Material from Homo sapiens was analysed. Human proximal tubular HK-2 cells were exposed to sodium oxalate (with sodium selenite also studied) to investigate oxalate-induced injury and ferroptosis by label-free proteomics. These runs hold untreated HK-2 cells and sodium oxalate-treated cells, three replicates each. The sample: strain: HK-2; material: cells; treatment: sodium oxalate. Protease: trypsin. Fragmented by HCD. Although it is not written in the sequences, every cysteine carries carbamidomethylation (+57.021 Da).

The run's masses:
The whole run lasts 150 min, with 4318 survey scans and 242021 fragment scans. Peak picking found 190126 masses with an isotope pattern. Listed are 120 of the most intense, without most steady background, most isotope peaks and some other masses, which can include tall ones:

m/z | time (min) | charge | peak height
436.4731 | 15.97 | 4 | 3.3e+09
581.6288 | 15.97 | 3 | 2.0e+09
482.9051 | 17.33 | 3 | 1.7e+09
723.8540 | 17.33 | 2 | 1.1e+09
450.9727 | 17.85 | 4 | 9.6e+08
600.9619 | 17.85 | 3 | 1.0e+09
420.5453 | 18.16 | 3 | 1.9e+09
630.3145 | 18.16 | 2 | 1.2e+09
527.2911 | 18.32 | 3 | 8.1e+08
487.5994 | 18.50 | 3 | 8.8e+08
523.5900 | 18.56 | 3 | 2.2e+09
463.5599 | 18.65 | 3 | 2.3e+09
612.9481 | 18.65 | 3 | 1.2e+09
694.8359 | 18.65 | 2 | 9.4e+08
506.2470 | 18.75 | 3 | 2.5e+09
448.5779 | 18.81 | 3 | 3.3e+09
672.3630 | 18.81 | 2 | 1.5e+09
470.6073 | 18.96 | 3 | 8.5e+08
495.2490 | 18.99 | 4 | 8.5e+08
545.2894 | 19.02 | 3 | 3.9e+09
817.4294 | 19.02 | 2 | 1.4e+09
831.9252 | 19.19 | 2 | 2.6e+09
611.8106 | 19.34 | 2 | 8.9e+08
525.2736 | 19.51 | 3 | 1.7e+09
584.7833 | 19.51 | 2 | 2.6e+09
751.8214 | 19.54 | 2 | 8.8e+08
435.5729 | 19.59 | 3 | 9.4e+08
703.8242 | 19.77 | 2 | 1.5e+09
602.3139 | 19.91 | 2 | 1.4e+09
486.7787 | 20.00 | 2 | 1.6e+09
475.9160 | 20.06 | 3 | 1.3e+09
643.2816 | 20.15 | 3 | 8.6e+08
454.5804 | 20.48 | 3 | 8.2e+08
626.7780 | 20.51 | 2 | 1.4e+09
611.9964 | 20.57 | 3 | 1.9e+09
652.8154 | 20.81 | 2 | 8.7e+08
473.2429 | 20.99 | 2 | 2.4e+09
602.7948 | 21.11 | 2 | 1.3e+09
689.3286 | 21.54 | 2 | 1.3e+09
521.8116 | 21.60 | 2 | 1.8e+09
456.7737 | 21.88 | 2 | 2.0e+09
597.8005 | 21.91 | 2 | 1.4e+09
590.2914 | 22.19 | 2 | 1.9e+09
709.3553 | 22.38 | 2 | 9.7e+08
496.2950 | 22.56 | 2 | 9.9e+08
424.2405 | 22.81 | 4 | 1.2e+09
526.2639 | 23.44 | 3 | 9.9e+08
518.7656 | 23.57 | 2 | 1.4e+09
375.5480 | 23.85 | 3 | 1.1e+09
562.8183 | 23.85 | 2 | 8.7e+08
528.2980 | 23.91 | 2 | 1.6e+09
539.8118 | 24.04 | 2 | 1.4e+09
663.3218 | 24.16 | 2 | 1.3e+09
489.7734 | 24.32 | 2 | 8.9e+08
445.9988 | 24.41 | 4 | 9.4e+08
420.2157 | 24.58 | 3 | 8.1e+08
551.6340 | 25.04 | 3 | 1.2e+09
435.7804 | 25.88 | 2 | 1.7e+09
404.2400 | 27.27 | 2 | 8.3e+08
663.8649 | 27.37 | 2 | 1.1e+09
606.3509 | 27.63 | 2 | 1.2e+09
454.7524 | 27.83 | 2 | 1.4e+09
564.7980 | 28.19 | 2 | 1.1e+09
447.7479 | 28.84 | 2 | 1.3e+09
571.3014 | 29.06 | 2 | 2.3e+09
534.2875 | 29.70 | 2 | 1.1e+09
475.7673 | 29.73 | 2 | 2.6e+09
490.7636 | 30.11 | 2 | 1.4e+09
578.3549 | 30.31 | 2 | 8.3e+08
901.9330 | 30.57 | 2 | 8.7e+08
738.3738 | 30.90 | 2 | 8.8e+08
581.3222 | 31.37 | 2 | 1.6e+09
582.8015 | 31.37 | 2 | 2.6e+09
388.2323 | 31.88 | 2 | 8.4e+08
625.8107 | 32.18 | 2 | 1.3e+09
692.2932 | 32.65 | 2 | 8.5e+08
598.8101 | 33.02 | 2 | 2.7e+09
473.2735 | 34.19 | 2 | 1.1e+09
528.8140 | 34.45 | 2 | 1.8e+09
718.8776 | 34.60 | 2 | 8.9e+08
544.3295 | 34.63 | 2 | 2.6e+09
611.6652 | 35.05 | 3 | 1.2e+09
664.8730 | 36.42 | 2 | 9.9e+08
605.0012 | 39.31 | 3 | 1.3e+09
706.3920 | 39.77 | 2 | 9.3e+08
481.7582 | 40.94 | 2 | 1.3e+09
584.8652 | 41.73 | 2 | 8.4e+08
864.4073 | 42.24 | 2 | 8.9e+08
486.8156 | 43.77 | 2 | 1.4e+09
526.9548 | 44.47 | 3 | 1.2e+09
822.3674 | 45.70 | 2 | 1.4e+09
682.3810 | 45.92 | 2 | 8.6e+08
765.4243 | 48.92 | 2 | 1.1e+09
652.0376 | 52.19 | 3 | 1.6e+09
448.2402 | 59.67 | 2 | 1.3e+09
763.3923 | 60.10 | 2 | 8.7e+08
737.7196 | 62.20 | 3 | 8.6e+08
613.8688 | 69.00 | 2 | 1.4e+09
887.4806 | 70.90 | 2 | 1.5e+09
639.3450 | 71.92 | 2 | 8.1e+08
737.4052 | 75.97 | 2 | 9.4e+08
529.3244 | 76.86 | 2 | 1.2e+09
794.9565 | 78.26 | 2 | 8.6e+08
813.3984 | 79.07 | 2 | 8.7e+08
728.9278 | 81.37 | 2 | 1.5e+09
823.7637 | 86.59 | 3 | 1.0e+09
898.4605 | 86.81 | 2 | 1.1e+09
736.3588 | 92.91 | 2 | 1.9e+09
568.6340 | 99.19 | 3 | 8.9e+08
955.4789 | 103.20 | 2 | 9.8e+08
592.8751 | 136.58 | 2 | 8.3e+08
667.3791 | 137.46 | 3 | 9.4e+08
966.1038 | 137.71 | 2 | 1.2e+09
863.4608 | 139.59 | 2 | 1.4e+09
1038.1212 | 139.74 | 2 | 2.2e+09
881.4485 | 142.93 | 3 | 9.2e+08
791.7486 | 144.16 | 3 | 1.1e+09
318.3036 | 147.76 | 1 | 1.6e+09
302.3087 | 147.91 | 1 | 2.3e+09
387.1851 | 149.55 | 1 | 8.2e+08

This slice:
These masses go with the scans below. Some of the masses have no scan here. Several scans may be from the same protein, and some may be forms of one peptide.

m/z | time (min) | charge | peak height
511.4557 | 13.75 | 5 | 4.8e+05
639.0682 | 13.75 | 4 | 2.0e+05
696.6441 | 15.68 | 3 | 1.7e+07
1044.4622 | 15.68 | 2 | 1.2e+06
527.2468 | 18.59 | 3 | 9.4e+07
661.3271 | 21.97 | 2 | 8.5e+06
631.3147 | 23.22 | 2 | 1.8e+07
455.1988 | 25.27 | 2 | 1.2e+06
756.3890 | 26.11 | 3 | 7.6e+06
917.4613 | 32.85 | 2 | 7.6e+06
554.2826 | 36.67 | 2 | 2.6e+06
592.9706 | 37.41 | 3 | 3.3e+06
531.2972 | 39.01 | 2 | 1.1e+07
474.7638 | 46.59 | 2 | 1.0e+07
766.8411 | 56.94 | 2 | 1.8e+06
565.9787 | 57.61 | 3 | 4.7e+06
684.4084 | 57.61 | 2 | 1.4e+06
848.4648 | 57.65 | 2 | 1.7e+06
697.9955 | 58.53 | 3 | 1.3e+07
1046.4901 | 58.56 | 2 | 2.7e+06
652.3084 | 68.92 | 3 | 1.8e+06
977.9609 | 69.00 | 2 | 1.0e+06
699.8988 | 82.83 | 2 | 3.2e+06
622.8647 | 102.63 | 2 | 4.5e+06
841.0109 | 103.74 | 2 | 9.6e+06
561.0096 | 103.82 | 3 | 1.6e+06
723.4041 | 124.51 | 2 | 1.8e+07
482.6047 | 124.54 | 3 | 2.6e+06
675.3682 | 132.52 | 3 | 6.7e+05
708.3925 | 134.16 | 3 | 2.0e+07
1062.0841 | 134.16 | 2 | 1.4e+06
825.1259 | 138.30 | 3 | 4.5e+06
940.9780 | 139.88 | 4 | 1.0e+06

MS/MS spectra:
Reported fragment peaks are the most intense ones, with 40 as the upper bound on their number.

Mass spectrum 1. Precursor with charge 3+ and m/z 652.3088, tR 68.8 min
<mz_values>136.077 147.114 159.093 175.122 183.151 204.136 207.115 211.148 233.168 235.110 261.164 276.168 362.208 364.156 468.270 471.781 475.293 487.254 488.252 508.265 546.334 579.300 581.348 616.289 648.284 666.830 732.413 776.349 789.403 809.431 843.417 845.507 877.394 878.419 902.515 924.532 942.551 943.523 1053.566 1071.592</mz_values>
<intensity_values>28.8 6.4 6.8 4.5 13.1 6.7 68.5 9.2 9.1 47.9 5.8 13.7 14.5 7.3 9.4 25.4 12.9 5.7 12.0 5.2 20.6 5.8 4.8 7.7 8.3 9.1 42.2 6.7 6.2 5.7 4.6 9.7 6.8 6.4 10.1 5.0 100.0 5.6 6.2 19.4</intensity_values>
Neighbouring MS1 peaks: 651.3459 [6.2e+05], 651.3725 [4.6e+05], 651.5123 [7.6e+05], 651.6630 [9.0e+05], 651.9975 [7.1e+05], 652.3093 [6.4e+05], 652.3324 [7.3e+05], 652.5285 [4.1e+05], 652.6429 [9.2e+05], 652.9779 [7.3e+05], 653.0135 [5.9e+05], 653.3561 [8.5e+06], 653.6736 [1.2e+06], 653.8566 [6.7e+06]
Marked peaks: 175.12: y1, 276.17: y2, 488.25: y4, 648.28: y5, 776.35: y6, 877.39: y7, 261.16: b2, 878.42: b7, 233.17: a2
Candidate: FIMQVVCEATQCPDTR - strong
Source protein: Importin subunit beta-1 (KPNB1, Q14974)

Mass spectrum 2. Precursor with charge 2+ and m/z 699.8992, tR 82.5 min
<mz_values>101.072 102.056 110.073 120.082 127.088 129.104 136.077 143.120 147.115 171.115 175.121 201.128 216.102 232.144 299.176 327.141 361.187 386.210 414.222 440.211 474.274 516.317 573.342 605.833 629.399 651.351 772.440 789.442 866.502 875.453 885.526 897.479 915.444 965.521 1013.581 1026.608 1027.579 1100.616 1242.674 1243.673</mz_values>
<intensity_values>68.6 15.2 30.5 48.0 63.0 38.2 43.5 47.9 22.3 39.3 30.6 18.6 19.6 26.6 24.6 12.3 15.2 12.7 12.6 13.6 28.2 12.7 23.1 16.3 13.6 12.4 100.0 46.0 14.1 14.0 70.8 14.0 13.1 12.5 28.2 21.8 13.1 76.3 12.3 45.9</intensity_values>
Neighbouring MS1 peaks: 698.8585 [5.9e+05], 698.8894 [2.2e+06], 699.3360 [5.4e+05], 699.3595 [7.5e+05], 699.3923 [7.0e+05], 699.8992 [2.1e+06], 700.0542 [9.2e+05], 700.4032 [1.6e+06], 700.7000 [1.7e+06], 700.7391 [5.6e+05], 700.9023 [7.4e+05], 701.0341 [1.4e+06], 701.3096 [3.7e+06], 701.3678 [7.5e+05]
Marked peaks: 175.12: y1, 232.14: y2, 361.19: y3, 474.27: y4, 573.34: y5, 772.44: y7, 885.53: y8, 1013.58: y9, 1100.62: y10, 171.12: b2, 299.18: b3, 386.21: b4, 605.83: y11-H2O(2+), 143.12: a2, 216.10: int. QS, 101.07: imm(Q), 102.06: imm(E)
Candidate: GLQSQIAQVLEGR - very strong
Source protein: Nestin (NES, P48681)

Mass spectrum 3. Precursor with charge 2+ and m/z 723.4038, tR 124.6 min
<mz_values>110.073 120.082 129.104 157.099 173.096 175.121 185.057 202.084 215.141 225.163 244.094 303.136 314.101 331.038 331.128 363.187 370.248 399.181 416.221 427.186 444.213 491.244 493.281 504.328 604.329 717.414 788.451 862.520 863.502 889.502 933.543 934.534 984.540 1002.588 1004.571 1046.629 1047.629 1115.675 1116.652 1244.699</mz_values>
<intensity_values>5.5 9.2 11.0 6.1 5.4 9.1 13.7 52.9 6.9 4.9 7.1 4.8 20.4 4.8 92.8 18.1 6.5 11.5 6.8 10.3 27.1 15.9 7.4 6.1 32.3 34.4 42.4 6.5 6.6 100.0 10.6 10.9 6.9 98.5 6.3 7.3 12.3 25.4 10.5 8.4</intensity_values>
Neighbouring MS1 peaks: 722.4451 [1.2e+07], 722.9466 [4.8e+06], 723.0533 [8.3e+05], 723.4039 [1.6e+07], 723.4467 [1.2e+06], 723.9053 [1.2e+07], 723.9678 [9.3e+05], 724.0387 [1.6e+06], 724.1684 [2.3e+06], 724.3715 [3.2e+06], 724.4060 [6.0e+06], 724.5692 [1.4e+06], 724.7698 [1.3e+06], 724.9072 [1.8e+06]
Marked peaks: 175.12: y1, 363.19: y3, 491.24: y4, 604.33: y5, 717.41: y6, 788.45: y7, 889.50: y8, 1002.59: y9, 1115.68: y10, 202.08: b2, 331.13: b3, 444.21: b4, 493.28: y9-NH3(2+), 185.06: b2-NH3, 314.10: b3-NH3, 427.19: b4-NH3, 303.14: a3, 416.22: a4, 173.10: int. TA, 215.14: int. LT, 244.09: int. NE
Candidate: SNEILTAIIQGMR - very strong
Source protein: Importin subunit beta-1 (KPNB1, Q14974)

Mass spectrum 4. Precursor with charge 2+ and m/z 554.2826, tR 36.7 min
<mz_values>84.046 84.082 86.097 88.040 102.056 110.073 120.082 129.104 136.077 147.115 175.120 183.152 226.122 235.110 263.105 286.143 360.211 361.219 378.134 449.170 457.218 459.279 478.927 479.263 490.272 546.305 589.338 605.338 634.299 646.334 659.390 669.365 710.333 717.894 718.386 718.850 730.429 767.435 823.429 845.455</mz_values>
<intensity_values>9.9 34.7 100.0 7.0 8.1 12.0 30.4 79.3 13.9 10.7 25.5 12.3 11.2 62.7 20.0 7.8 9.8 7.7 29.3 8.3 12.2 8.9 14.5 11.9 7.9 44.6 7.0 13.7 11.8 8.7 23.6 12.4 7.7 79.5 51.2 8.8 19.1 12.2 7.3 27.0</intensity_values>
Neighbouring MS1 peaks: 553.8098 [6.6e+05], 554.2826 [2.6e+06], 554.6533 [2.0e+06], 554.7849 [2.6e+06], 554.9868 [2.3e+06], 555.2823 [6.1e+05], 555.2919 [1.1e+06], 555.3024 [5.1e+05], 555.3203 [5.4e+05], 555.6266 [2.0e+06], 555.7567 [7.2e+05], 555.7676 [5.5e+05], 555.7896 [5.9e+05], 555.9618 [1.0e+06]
Marked peaks: 175.12: y1, 546.31: y5, 659.39: y6, 730.43: y7, 845.46: y8, 263.11: b2, 378.13: b3, 449.17: b4, 88.04: a1, 235.11: a2, 84.05: imm(Q-NH3), 86.10: imm(L/I), 120.08: imm(F)
Candidate: DFDALSVGQR - very strong
Source protein: Isoform LCRMP-4 of Dihydropyrimidinase-related protein 3 (DPYSL3, Q14195-2)

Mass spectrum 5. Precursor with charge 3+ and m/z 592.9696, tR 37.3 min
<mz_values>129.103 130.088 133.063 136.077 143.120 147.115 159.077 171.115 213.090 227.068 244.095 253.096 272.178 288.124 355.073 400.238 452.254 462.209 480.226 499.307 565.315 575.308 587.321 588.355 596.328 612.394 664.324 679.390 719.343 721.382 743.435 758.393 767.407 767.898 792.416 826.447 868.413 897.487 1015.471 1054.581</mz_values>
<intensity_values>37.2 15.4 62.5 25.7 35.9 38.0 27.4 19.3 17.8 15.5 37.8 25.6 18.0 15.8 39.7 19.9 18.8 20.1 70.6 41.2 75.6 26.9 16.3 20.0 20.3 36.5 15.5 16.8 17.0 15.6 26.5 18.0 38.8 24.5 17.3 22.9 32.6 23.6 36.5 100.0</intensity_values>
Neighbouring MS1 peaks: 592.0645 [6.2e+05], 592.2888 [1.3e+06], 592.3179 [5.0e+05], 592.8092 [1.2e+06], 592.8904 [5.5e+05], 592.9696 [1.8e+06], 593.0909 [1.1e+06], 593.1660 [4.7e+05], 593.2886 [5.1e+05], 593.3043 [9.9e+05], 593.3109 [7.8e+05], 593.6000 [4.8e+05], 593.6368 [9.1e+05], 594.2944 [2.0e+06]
Marked peaks: 272.18: y2, 400.24: y3, 499.31: y4, 612.39: y5, 743.44: y6, 1054.58: y9, 596.33: y10(2+), 767.41: y13(2+), 244.10: b2, 587.32: y10-H2O(2+), 758.39: y13-H2O(2+), 227.07: b2-NH3, 480.23: int. ENVH
Candidate: DQENVHPDVMLVQPR - very strong
Source protein: Importin subunit beta-1 (KPNB1, Q14974)

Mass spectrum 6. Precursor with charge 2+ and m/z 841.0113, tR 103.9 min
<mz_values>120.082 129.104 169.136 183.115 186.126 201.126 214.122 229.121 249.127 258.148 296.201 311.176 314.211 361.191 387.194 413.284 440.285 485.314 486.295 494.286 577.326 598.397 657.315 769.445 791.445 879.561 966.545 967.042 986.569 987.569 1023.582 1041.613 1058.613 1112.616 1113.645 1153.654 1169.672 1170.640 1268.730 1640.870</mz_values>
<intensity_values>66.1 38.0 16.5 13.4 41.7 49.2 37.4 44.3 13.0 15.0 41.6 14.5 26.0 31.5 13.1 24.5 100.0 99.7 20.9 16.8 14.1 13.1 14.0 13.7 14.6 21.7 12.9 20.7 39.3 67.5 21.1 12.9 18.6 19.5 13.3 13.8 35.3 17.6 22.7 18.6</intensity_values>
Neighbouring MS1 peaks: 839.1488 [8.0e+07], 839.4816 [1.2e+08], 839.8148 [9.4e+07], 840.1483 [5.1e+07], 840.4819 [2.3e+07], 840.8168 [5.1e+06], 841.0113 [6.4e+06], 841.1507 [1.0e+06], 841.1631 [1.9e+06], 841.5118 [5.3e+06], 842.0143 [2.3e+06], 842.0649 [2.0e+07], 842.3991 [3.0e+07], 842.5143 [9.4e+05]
Marked peaks: 485.31: y4, 598.40: y5, 1041.61: y9, 1169.67: y11, 1268.73: y12, 201.13: b2, 314.21: b3, 413.28: b4, 129.10: y1-H2O, 1023.58: y9-H2O, 183.12: b2-H2O, 296.20: b3-H2O
Candidate: VTLVVGASQDIIPQLK - very strong
Source protein: Catechol O-methyltransferase (COMT, P21964)

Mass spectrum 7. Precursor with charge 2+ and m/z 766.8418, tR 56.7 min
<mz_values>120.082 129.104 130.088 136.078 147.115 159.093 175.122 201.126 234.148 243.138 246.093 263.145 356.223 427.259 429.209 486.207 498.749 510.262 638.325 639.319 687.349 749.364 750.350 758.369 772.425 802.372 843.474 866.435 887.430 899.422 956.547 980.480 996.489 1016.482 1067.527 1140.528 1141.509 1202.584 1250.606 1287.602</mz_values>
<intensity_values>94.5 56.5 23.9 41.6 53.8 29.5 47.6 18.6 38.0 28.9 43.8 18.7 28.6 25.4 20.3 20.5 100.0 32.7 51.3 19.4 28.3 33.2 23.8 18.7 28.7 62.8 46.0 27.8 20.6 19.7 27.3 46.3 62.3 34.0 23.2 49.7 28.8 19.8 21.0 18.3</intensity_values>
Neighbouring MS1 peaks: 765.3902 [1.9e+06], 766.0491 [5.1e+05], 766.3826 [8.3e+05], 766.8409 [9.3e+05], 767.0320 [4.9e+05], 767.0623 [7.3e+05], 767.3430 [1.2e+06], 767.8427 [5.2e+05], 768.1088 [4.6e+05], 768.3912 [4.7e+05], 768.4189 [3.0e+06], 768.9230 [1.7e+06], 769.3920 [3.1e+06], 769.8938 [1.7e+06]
Marked peaks: 147.12: y1, 234.15: y2, 510.26: y4, 638.33: y6, 866.44: y8, 980.48: y9, 246.09: b3, 129.10: y1-H2O, 130.09: y1-NH3, 120.08: imm(F)
Candidate: GGMFCNVEGAFESK - very strong
Source protein: Isoform LCRMP-4 of Dihydropyrimidinase-related protein 3 (DPYSL3, Q14195-2)

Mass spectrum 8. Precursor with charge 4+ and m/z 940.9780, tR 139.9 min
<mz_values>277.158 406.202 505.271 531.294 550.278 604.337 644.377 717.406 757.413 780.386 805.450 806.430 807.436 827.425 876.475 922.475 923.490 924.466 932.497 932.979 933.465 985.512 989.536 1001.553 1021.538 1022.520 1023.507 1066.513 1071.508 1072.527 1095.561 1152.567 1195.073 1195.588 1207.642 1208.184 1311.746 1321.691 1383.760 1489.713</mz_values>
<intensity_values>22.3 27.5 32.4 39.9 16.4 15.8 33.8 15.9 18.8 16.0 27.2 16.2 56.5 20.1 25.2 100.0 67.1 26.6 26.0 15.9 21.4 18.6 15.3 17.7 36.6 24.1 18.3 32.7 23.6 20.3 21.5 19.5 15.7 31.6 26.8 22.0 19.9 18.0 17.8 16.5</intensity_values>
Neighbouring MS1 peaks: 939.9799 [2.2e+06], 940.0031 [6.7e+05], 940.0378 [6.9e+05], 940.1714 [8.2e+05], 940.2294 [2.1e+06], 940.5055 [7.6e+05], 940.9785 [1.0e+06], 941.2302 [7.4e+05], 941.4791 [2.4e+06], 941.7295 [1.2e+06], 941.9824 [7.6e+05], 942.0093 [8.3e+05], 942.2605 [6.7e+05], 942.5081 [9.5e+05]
Marked peaks: 531.29: y4, 644.38: y5, 807.44: y6, 922.48: y7, 1021.54: y8, 1152.57: y9, 1195.07: y20(2+), 277.16: b2, 406.20: b3, 505.27: b4, 604.34: b5, 717.41: b6, 932.50: b8
Candidate: YLEVVLNTLQQASQAQVDKSDYDMVDYLNELR - strong
Source protein: Importin subunit beta-1 (KPNB1, Q14974)

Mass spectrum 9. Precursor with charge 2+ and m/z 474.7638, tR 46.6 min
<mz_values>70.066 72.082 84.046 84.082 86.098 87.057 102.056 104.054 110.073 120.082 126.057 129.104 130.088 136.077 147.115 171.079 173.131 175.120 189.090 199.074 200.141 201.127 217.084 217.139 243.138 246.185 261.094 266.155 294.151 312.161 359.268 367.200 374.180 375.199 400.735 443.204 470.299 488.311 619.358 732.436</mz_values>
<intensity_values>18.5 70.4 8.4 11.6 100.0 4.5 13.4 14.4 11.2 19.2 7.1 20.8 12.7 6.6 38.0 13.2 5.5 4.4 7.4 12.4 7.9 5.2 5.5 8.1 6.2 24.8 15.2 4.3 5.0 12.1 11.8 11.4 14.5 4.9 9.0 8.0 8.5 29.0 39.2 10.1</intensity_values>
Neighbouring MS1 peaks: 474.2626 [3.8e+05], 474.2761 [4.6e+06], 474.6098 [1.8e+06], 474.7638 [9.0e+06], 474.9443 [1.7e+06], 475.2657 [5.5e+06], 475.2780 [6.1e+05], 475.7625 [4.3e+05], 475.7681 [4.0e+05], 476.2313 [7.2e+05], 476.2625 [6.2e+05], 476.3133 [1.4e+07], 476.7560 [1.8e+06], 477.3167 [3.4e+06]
Marked peaks: 147.12: y1, 246.19: y2, 359.27: y3, 488.31: y4, 619.36: y5, 732.44: y6, 217.08: b2, 129.10: y1-H2O, 130.09: y1-NH3, 470.30: y4-H2O, 199.07: b2-H2O, 312.16: b3-H2O, 443.20: b4-H2O, 102.06: a1, 189.09: a2, 173.13: int. SL-CO, 201.13: int. SL, 243.14: int. EI, 261.09: int. ME, 374.18: int. LME, 72.08: imm(V), 84.05: imm(E-H2O), 84.08: imm(K-NH3), 86.10: imm(L/I), 104.05: imm(M)
Candidate: ESLMEIVK - very strong
Source protein: Importin subunit beta-1 (KPNB1, Q14974)

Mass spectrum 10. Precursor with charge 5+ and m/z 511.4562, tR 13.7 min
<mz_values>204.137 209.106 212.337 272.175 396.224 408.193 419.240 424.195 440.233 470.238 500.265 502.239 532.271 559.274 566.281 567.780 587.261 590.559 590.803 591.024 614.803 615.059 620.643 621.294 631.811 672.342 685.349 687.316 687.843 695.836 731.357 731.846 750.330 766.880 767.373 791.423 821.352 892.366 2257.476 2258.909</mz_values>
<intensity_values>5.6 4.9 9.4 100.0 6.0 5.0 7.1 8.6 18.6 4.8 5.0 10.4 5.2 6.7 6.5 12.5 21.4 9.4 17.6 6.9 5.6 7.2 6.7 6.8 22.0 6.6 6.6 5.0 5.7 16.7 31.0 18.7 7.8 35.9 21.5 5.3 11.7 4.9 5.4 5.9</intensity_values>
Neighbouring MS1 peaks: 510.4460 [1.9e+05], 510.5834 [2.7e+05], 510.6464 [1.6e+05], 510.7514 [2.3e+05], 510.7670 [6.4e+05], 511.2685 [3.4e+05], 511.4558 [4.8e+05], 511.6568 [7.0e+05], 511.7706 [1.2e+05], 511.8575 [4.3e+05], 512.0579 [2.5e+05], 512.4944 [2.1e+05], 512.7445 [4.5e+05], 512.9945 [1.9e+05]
Marked peaks: 272.18: y2, 209.11: b2, 424.20: b4, 587.26: b5, 750.33: b6, 767.37: b14(2+), 502.24: y9-NH3(2+)
Candidate: AHSQYYAAQQAGTRPHAGDRDPR - strong
Source protein: Angiomotin-like protein 2 (AMOTL2, Q9Y2J4)

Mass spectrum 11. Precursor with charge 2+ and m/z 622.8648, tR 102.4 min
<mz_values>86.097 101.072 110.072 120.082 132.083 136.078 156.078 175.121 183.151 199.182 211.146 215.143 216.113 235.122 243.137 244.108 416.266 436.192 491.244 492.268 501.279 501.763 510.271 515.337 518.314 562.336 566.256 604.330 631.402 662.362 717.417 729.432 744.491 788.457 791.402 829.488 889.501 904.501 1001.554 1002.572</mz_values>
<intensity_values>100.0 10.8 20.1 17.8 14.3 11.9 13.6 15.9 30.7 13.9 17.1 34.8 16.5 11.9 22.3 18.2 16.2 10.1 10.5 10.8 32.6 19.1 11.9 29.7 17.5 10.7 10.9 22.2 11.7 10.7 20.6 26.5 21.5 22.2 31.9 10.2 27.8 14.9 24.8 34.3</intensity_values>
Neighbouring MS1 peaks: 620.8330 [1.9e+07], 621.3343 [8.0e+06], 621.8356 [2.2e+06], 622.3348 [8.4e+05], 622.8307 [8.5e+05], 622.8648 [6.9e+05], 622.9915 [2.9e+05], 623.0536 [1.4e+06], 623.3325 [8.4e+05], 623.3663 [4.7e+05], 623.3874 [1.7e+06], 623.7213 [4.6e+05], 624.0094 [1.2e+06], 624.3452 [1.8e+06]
Relative to scan 3, this peptide measures about 201.08 Da lighter. Shared peaks include scan 3's y1, y4, y5, y6, y7 and y8. Shifted by that mass: that scan's b4 to 243.14 (b2 here).
Marked peaks: 175.12: y1, 491.24: y4, 604.33: y5, 717.42: y6, 788.46: y7, 889.50: y8, 243.14: b2, 215.14: a2, 86.10: imm(L/I), 101.07: imm(Q)
Candidate: EILTAIIQGMR - very strong
Source protein: Importin subunit beta-1 (KPNB1, Q14974)

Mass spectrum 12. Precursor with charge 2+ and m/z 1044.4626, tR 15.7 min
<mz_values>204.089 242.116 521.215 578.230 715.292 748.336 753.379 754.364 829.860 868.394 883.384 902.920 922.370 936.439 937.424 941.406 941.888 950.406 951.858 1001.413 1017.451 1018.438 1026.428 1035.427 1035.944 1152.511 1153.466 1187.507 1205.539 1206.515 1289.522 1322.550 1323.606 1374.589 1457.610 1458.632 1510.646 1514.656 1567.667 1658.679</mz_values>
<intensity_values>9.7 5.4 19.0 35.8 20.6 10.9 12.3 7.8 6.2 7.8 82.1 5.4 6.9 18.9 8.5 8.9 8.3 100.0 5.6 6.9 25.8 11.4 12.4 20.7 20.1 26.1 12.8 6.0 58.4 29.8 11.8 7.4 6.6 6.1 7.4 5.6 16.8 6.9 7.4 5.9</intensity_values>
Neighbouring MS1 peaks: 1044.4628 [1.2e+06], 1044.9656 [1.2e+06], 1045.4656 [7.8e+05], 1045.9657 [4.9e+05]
Marked peaks: 578.23: y6, 715.29: y7, 883.38: y9, 1289.52: y13, 1457.61: y15, 1514.66: y16, 1658.68: y18, 829.86: y18(2+), 950.41: y21(2+), 1205.54: b14, 1510.65: b17, 1567.67: b18, 868.39: b20(2+), 941.41: y21-H2O(2+), 1187.51: b14-H2O, 902.92: b21-H2O(2+), 1035.43: prec-H2O(2+), 1035.94: prec-NH3(2+), 242.12: int. PGS
Candidate: STPGSGSGPAHGPDPAHGPASCS - strong
Source protein: Transcription factor MafF (MAFF, Q9ULX9)

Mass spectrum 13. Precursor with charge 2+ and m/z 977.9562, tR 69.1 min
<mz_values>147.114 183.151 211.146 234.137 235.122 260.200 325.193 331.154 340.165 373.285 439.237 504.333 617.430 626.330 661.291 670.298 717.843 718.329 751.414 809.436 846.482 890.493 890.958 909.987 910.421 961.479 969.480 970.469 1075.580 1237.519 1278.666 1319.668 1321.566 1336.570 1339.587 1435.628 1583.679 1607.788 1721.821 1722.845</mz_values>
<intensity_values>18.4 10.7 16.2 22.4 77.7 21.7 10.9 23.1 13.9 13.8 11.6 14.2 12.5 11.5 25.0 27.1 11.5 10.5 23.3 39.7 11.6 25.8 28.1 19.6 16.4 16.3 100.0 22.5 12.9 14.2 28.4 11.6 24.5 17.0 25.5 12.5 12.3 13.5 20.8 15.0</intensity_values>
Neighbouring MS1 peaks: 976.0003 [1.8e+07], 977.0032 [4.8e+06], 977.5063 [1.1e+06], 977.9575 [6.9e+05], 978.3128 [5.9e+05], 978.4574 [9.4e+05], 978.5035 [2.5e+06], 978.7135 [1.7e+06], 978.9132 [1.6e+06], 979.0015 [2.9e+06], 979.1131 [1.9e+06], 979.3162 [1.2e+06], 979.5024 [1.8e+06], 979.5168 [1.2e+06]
Marked peaks: 1336.57: y11, 1435.63: y12, 718.33: y12(2+)
Candidate: FIMQVVCEATQCPDTR - weak; or DVPASGM[+15.9949]YFMTYEWLK with an M+1 precursor - very weak
Source protein: Importin subunit beta-1 (KPNB1, Q14974), if the peptide is right

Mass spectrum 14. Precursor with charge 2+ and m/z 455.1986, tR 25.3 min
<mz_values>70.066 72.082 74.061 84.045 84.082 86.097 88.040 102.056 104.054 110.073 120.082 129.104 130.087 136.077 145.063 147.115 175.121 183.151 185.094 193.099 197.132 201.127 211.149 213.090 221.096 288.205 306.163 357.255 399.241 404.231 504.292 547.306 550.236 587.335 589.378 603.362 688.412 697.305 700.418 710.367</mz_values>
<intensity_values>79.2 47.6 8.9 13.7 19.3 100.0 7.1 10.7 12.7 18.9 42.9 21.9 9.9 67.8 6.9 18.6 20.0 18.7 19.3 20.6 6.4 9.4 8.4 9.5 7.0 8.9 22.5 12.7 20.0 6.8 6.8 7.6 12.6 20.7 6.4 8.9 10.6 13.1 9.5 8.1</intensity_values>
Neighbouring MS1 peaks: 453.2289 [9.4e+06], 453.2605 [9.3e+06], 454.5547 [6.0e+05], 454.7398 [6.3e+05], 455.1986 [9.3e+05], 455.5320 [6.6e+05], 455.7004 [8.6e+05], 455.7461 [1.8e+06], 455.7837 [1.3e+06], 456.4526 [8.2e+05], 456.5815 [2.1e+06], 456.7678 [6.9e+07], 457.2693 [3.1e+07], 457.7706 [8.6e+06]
Marked peaks: 175.12: y1, 306.16: y2, 550.24: y4, 697.31: y5, 213.09: b2, 88.04: a1, 185.09: a2, 70.07: imm(P), 84.05: imm(E-H2O), 102.06: imm(E), 104.05: imm(M), 120.08: imm(F)
Candidate: DPFEDMR - weak
Source protein: Phospholipid-transporting ATPase ABCA1 (ABCA1, O95477), if the peptide is right

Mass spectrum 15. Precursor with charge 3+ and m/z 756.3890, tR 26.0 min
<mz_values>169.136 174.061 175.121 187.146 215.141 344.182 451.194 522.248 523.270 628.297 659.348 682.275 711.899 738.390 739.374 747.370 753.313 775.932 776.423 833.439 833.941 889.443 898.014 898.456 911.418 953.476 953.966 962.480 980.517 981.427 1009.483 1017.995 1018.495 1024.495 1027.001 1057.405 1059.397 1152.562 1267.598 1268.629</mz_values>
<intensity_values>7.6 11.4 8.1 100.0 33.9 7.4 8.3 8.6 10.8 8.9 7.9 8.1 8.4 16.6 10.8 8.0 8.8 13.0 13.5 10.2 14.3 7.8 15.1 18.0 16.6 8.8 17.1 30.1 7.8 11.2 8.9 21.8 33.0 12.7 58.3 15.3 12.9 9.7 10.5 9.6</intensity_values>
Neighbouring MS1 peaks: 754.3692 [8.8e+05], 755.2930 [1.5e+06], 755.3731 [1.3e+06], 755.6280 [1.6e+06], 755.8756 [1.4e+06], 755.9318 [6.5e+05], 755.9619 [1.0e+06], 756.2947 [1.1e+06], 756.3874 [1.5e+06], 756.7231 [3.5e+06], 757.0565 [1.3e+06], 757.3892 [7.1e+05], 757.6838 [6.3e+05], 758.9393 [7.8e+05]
Marked peaks: 628.30: y5, 711.90: y12(2+), 775.93: y13(2+), 833.44: y14(2+), 962.48: y16(2+), 1027.00: y17(2+), 215.14: b2, 344.18: b3, 889.44: y15-NH3(2+), 953.48: y16-H2O(2+), 953.97: y16-NH3(2+), 1018.00: y17-H2O(2+), 1018.50: y17-NH3(2+), 747.37: b13-NH3(2+), 187.15: a2, 833.94: y14(2+)+i
Candidate: TLEEEDQSIVRPLETENHK - strong
Source protein: Nestin (NES, P48681)

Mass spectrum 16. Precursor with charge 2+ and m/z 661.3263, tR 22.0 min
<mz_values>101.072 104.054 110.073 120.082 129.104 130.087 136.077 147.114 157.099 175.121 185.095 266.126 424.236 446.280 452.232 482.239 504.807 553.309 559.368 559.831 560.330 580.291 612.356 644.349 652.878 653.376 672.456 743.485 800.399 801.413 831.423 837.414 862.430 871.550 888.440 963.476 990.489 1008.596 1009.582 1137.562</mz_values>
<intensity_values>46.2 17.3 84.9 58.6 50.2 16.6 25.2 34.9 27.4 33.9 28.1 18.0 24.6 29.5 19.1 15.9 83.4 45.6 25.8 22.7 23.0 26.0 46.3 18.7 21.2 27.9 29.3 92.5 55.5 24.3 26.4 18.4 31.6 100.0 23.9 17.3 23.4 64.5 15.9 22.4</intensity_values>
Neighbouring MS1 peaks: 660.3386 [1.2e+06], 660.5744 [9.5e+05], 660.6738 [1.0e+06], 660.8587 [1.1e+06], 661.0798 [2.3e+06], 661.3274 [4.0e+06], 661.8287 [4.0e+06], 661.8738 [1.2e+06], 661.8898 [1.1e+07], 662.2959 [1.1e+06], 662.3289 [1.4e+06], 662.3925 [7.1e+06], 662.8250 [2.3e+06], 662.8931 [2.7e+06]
Marked peaks: 147.11: y1, 862.43: y8, 990.49: y9, 1137.56: y10, 185.10: b2, 129.10: y1-H2O, 130.09: y1-NH3, 157.10: a2, 101.07: imm(Q), 120.08: imm(F)
Candidate: SPFQEEEGSALK - strong
Source protein: Nestin (NES, P48681)

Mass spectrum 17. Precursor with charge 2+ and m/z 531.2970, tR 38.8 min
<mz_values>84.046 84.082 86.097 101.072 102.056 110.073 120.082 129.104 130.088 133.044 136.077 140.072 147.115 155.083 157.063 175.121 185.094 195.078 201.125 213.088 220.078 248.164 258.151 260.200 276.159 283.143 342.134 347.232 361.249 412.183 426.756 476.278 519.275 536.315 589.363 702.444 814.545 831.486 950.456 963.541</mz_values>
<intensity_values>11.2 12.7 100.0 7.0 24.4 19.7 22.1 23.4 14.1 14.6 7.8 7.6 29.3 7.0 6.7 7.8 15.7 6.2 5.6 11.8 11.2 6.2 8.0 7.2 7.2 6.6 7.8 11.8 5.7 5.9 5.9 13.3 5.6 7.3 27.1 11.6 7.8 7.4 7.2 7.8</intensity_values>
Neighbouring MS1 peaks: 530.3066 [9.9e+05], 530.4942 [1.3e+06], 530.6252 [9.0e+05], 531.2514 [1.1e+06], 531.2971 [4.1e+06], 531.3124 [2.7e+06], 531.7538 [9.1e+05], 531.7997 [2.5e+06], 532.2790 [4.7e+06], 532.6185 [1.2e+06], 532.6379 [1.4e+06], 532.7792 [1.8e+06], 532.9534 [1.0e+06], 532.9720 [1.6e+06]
Marked peaks: 147.12: y1, 260.20: y2, 347.23: y3, 476.28: y4, 589.36: y5, 702.44: y6, 831.49: y7, 129.10: y1-H2O, 130.09: y1-NH3, 213.09: b2-H2O, 342.13: b3-H2O, 102.06: a1, 201.13: int. SL, 84.05: imm(E-H2O), 84.08: imm(K-NH3), 86.10: imm(L/I)
Candidate: ETEILESLK - very strong
Source protein: Nestin (NES, P48681)

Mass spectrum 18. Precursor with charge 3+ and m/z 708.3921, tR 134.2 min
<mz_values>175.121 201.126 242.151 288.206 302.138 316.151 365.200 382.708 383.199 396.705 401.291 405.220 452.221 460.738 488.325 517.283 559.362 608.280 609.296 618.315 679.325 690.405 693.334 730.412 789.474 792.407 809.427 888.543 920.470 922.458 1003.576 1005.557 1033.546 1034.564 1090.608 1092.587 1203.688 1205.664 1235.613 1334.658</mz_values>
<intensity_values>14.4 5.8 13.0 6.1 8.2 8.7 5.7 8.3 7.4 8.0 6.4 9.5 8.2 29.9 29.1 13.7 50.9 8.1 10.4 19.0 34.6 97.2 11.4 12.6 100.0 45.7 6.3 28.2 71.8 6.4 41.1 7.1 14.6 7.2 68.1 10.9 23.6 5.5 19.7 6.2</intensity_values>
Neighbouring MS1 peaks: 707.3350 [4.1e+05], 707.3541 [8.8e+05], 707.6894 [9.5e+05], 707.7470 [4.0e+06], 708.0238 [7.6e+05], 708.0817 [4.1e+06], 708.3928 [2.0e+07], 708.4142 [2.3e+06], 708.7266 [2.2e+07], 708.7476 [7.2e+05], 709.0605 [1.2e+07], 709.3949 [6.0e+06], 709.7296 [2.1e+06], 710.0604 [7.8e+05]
Marked peaks: 175.12: y1, 288.21: y2, 401.29: y3, 488.33: y4, 559.36: y5, 690.41: y6, 789.47: y7, 888.54: y8, 1003.58: y9, 1090.61: y10, 1203.69: y11, 365.20: b3, 608.28: b5, 679.33: b6, 792.41: b7, 396.71: b7(2+), 920.47: b8, 460.74: b8(2+), 1033.55: b9, 517.28: b9(2+), 1235.61: b11, 618.32: b11(2+), 452.22: b8-NH3(2+), 1005.56: a9, 201.13: int. IS, 242.15: int. LQ, 302.14: int. SDV, 316.15: int. ISD
Candidate: VQHQDALQISDVVMASLLR - very strong
Source protein: Importin subunit beta-1 (KPNB1, Q14974)

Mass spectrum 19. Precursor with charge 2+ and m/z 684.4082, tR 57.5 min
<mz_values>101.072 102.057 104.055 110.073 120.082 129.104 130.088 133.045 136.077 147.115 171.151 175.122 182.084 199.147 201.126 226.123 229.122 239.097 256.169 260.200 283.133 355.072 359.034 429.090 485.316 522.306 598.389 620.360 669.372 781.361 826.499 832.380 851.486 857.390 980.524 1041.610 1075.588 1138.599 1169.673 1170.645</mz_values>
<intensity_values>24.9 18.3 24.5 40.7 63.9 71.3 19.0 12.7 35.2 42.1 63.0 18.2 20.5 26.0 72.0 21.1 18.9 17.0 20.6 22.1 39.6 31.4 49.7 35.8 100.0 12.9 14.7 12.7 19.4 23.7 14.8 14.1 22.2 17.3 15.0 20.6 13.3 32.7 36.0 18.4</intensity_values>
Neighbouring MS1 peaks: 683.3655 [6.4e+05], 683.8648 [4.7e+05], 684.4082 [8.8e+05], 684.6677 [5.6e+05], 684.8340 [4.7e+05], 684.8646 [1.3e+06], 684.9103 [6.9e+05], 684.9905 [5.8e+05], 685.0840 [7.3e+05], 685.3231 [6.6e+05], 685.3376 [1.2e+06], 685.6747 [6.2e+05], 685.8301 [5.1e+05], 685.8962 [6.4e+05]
Compared with scan 6, this peptide measures about 313.21 Da lighter. Recurring here: that scan's y4, y9 and y11.
Marked peaks: 147.12: y1, 260.20: y2, 485.32: y4, 1041.61: y9, 1169.67: y11, 199.15: b2, 256.17: b3, 129.10: y1-H2O, 130.09: y1-NH3, 171.15: a2, 101.07: imm(Q)
Candidate: VVGASQDIIPQLK - very strong
Source protein: Catechol O-methyltransferase (COMT, P21964)

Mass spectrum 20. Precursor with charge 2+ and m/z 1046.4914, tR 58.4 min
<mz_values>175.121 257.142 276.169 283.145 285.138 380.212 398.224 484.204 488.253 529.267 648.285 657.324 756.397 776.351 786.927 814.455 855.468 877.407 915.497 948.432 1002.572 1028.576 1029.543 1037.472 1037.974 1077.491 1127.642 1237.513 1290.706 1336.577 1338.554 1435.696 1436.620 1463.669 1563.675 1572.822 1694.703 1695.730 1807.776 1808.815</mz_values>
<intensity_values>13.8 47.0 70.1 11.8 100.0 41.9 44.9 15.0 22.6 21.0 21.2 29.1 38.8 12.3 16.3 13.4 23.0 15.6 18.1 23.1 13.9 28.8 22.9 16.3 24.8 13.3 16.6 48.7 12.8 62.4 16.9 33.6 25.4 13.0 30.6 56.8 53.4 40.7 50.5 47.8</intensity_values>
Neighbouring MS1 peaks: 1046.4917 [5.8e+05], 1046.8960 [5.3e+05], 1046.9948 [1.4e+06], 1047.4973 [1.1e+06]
Against scan 1, this peptide measures about 137.06 Da heavier. The peaks in common include scan 1's y1, y2, y4, y5 and y6. Moved by the same mass: that scan's b2 to 398.22 (b3 here).
Marked peaks: 175.12: y1, 276.17: y2, 488.25: y4, 648.29: y5, 776.35: y6, 948.43: y8, 1237.51: y10, 1336.58: y11, 285.14: b2, 398.22: b3, 529.27: b4, 657.32: b5, 756.40: b6, 855.47: b7, 380.21: b3-H2O, 257.14: a2, 1037.47: prec-H2O(2+), 1037.97: prec-NH3(2+)
Candidate: HFIMQVVCEATQCPDTR - very strong
Source protein: Importin subunit beta-1 (KPNB1, Q14974)

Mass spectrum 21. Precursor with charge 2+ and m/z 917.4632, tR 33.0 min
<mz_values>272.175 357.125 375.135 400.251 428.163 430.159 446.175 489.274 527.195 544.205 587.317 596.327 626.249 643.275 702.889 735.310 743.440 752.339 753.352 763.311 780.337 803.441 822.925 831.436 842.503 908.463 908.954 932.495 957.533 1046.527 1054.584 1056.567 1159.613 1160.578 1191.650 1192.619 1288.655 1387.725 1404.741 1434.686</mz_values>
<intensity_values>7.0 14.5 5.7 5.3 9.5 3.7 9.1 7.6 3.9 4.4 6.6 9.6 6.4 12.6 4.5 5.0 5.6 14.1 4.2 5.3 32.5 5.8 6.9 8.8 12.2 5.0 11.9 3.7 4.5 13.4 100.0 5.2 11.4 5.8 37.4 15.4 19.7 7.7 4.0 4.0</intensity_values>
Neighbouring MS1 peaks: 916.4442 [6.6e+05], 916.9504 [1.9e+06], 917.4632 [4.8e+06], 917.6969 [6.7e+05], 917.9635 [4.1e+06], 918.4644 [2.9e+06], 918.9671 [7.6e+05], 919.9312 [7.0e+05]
Relative to scan 5, the neutral mass is about 57.02 Da heavier. The peaks in common include scan 5's y2, y6, y9 and y10(2+).
Marked peaks: 272.18: y2, 743.44: y6, 842.50: y7, 957.53: y8, 1054.58: y9, 1191.65: y10, 596.33: y10(2+), 702.89: y12(2+), 831.44: y14(2+), 430.16: b4, 544.21: b5, 643.28: b6, 780.34: b7, 1434.69: b13, 587.32: y10-H2O(2+), 1387.73: y12-NH3, 822.93: y14-NH3(2+), 626.25: b6-NH3, 763.31: b7-NH3, 752.34: a7, 908.46: prec-H2O(2+), 908.95: prec-NH3(2+)
Candidate: GDQENVHPDVMLVQPR - very strong
Source protein: Importin subunit beta-1 (KPNB1, Q14974)

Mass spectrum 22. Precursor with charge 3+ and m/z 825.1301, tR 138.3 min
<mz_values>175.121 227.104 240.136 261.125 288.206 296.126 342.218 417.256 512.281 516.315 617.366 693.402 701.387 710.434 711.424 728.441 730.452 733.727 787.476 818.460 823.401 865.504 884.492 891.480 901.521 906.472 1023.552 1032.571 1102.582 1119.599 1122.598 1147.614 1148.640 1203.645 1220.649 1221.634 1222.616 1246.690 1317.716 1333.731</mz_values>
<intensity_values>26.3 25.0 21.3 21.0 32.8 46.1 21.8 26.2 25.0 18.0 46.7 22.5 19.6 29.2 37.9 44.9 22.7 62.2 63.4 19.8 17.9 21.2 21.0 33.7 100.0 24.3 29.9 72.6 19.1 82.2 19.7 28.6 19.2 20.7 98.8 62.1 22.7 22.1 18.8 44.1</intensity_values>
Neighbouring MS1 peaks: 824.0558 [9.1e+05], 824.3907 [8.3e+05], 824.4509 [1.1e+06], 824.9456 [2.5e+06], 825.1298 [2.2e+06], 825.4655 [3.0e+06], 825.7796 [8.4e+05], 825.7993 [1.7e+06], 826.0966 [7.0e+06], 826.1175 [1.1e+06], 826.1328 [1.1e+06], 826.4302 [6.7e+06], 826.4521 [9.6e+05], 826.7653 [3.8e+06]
Marked peaks: 818.46: y8, 1032.57: y10, 1147.61: y11, 1246.69: y12, 1317.72: y13
Candidate: GLTSPGAKLYPAAVDTIVAIMAEGK - weak
Source protein: Malignant T-cell-amplified sequence 1 (MCTS1, Q9ULC4), if the peptide is right

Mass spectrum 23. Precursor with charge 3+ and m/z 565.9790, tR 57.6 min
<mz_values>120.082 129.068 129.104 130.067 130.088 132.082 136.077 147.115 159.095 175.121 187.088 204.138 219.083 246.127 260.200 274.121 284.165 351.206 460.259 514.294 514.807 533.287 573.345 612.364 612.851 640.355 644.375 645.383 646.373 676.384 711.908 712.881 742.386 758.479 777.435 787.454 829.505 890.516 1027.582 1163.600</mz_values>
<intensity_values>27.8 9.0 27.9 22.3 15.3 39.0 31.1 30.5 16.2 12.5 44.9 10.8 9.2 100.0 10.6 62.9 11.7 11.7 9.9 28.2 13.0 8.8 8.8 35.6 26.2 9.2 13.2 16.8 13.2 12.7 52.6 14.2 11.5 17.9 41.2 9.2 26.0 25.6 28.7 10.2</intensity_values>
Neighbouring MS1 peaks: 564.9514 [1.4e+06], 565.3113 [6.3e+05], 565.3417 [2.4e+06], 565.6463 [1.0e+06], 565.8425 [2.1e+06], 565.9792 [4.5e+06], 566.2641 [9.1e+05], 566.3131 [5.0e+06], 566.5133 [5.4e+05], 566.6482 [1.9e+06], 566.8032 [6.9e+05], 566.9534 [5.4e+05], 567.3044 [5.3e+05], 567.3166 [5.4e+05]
Marked peaks: 147.12: y1, 260.20: y2, 204.14: y3(2+), 777.44: y7, 890.52: y8, 1027.58: y9, 514.29: y9(2+), 612.36: y11(2+), 676.38: y13(2+), 711.91: y14(2+), 274.12: b2, 129.10: y1-H2O, 130.09: y1-NH3, 246.13: a2, 129.07: int. AG, 120.08: imm(F), 159.10: imm(W)
Candidate: SWAGAPVHLGQGQFLK - very strong
Source protein: Nestin (NES, P48681)

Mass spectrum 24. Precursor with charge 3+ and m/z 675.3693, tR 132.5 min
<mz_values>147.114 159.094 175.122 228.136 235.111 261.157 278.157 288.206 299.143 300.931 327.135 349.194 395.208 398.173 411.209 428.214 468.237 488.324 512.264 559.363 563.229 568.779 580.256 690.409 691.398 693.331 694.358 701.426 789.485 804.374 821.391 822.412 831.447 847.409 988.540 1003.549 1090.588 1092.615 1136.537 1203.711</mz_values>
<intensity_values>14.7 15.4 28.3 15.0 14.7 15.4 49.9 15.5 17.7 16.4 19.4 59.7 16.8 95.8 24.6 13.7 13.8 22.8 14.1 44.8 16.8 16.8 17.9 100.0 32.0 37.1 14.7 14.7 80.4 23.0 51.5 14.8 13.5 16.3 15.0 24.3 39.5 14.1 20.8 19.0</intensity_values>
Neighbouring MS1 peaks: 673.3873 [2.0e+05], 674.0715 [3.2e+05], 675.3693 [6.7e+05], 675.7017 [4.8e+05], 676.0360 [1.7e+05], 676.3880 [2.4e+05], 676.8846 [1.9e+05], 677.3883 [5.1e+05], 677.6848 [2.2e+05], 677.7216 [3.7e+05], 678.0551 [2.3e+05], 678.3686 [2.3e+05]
Compared with scan 18, this peptide measures about 99.07 Da lighter. Shared peaks include that scan's y1, y2, y4, y5, y6, y7, y10 and y11. Shifted by that mass, divided by the ion's charge: scan 18's b6 to 580.26 (b5 here), b7 to 693.33 (b6 here), b8 to 821.39 (b7 here), b8(2+) to 411.21 (b7(2+) here), b11 to 1136.54 (b10 here).
Marked peaks: 175.12: y1, 288.21: y2, 488.32: y4, 559.36: y5, 690.41: y6, 789.49: y7, 1003.55: y9, 1090.59: y10, 1203.71: y11, 580.26: b5, 693.33: b6, 821.39: b7, 411.21: b7(2+), 1136.54: b10, 568.78: b10(2+), 563.23: b5-NH3, 804.37: b7-NH3
Candidate: QHQDALQISDVVMASLLR - very strong
Source protein: Importin subunit beta-1 (KPNB1, Q14974)

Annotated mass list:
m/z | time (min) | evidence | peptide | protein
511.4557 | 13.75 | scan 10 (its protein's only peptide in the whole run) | AHSQYYAAQQAGTRPHAGDRDPR | AMOTL2 (rests on one peptide)
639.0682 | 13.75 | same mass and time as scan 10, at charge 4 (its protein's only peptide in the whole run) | AHSQYYAAQQAGTRPHAGDRDPR | AMOTL2 (rests on one peptide)
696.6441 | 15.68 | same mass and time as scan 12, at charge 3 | STPGSGSGPAHGPDPAHGPASCS | MAFF
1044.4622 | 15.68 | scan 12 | STPGSGSGPAHGPDPAHGPASCS | MAFF
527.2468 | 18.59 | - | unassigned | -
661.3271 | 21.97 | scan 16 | SPFQEEEGSALK | NES
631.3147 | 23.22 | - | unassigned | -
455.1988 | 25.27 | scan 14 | DPFEDMR (uncertain) | ABCA1, if the peptide is right
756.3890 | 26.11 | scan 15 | TLEEEDQSIVRPLETENHK | NES
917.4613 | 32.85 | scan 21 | GDQENVHPDVMLVQPR | KPNB1
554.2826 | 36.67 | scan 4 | DFDALSVGQR | DPYSL3
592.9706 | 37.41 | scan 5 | DQENVHPDVMLVQPR | KPNB1
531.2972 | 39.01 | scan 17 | ETEILESLK | NES
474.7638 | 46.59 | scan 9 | ESLMEIVK | KPNB1
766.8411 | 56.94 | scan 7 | GGMFCNVEGAFESK | DPYSL3
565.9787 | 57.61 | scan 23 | SWAGAPVHLGQGQFLK | NES
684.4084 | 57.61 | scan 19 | VVGASQDIIPQLK | COMT
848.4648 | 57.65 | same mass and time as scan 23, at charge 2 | SWAGAPVHLGQGQFLK | NES
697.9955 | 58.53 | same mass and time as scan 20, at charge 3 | HFIMQVVCEATQCPDTR | KPNB1
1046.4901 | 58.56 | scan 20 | HFIMQVVCEATQCPDTR | KPNB1
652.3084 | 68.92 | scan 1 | FIMQVVCEATQCPDTR | KPNB1
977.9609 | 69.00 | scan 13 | FIMQVVCEATQCPDTR (only a guess) | KPNB1, if the peptide is right
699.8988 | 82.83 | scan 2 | GLQSQIAQVLEGR | NES
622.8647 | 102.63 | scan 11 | EILTAIIQGMR | KPNB1
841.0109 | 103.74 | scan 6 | VTLVVGASQDIIPQLK | COMT
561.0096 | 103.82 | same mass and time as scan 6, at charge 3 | VTLVVGASQDIIPQLK | COMT
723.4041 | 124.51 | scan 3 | SNEILTAIIQGMR | KPNB1
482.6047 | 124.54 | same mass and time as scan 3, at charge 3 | SNEILTAIIQGMR | KPNB1
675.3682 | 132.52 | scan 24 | QHQDALQISDVVMASLLR | KPNB1
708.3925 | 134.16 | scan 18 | VQHQDALQISDVVMASLLR | KPNB1
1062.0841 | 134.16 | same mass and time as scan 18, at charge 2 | VQHQDALQISDVVMASLLR | KPNB1
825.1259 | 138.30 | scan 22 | GLTSPGAKLYPAAVDTIVAIMAEGK (uncertain) | MCTS1, if the peptide is right
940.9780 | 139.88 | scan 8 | YLEVVLNTLQQASQAQVDKSDYDMVDYLNELR | KPNB1

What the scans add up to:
- Scans 1, 3, 5, 8, 9, 11, 18, 20, 21 and 24: 10 peptides of Importin subunit beta-1 (KPNB1, Q14974). These scans cover residues 170-182, 216-232, 530-537, 595-613, 731-762 and 778-793 of its 876 residues. Scan 13 may belong here too.
- Scans 2, 15, 16, 17 and 23: 5 peptides of Nestin (NES, P48681). These scans cover residues 273-285, 724-742, 822-830, 1577-1588 and 1590-1605 of its 1621 residues.
- Scans 4 and 7: 2 peptides of Isoform LCRMP-4 of Dihydropyrimidinase-related protein 3 (DPYSL3, Q14195-2). These scans cover residues 35-48 and 51-60 of its 684 residues.
- Scans 6 and 19: 2 peptides of Catechol O-methyltransferase (COMT, P21964). These scans cover residues 162-177 of its 271 residues.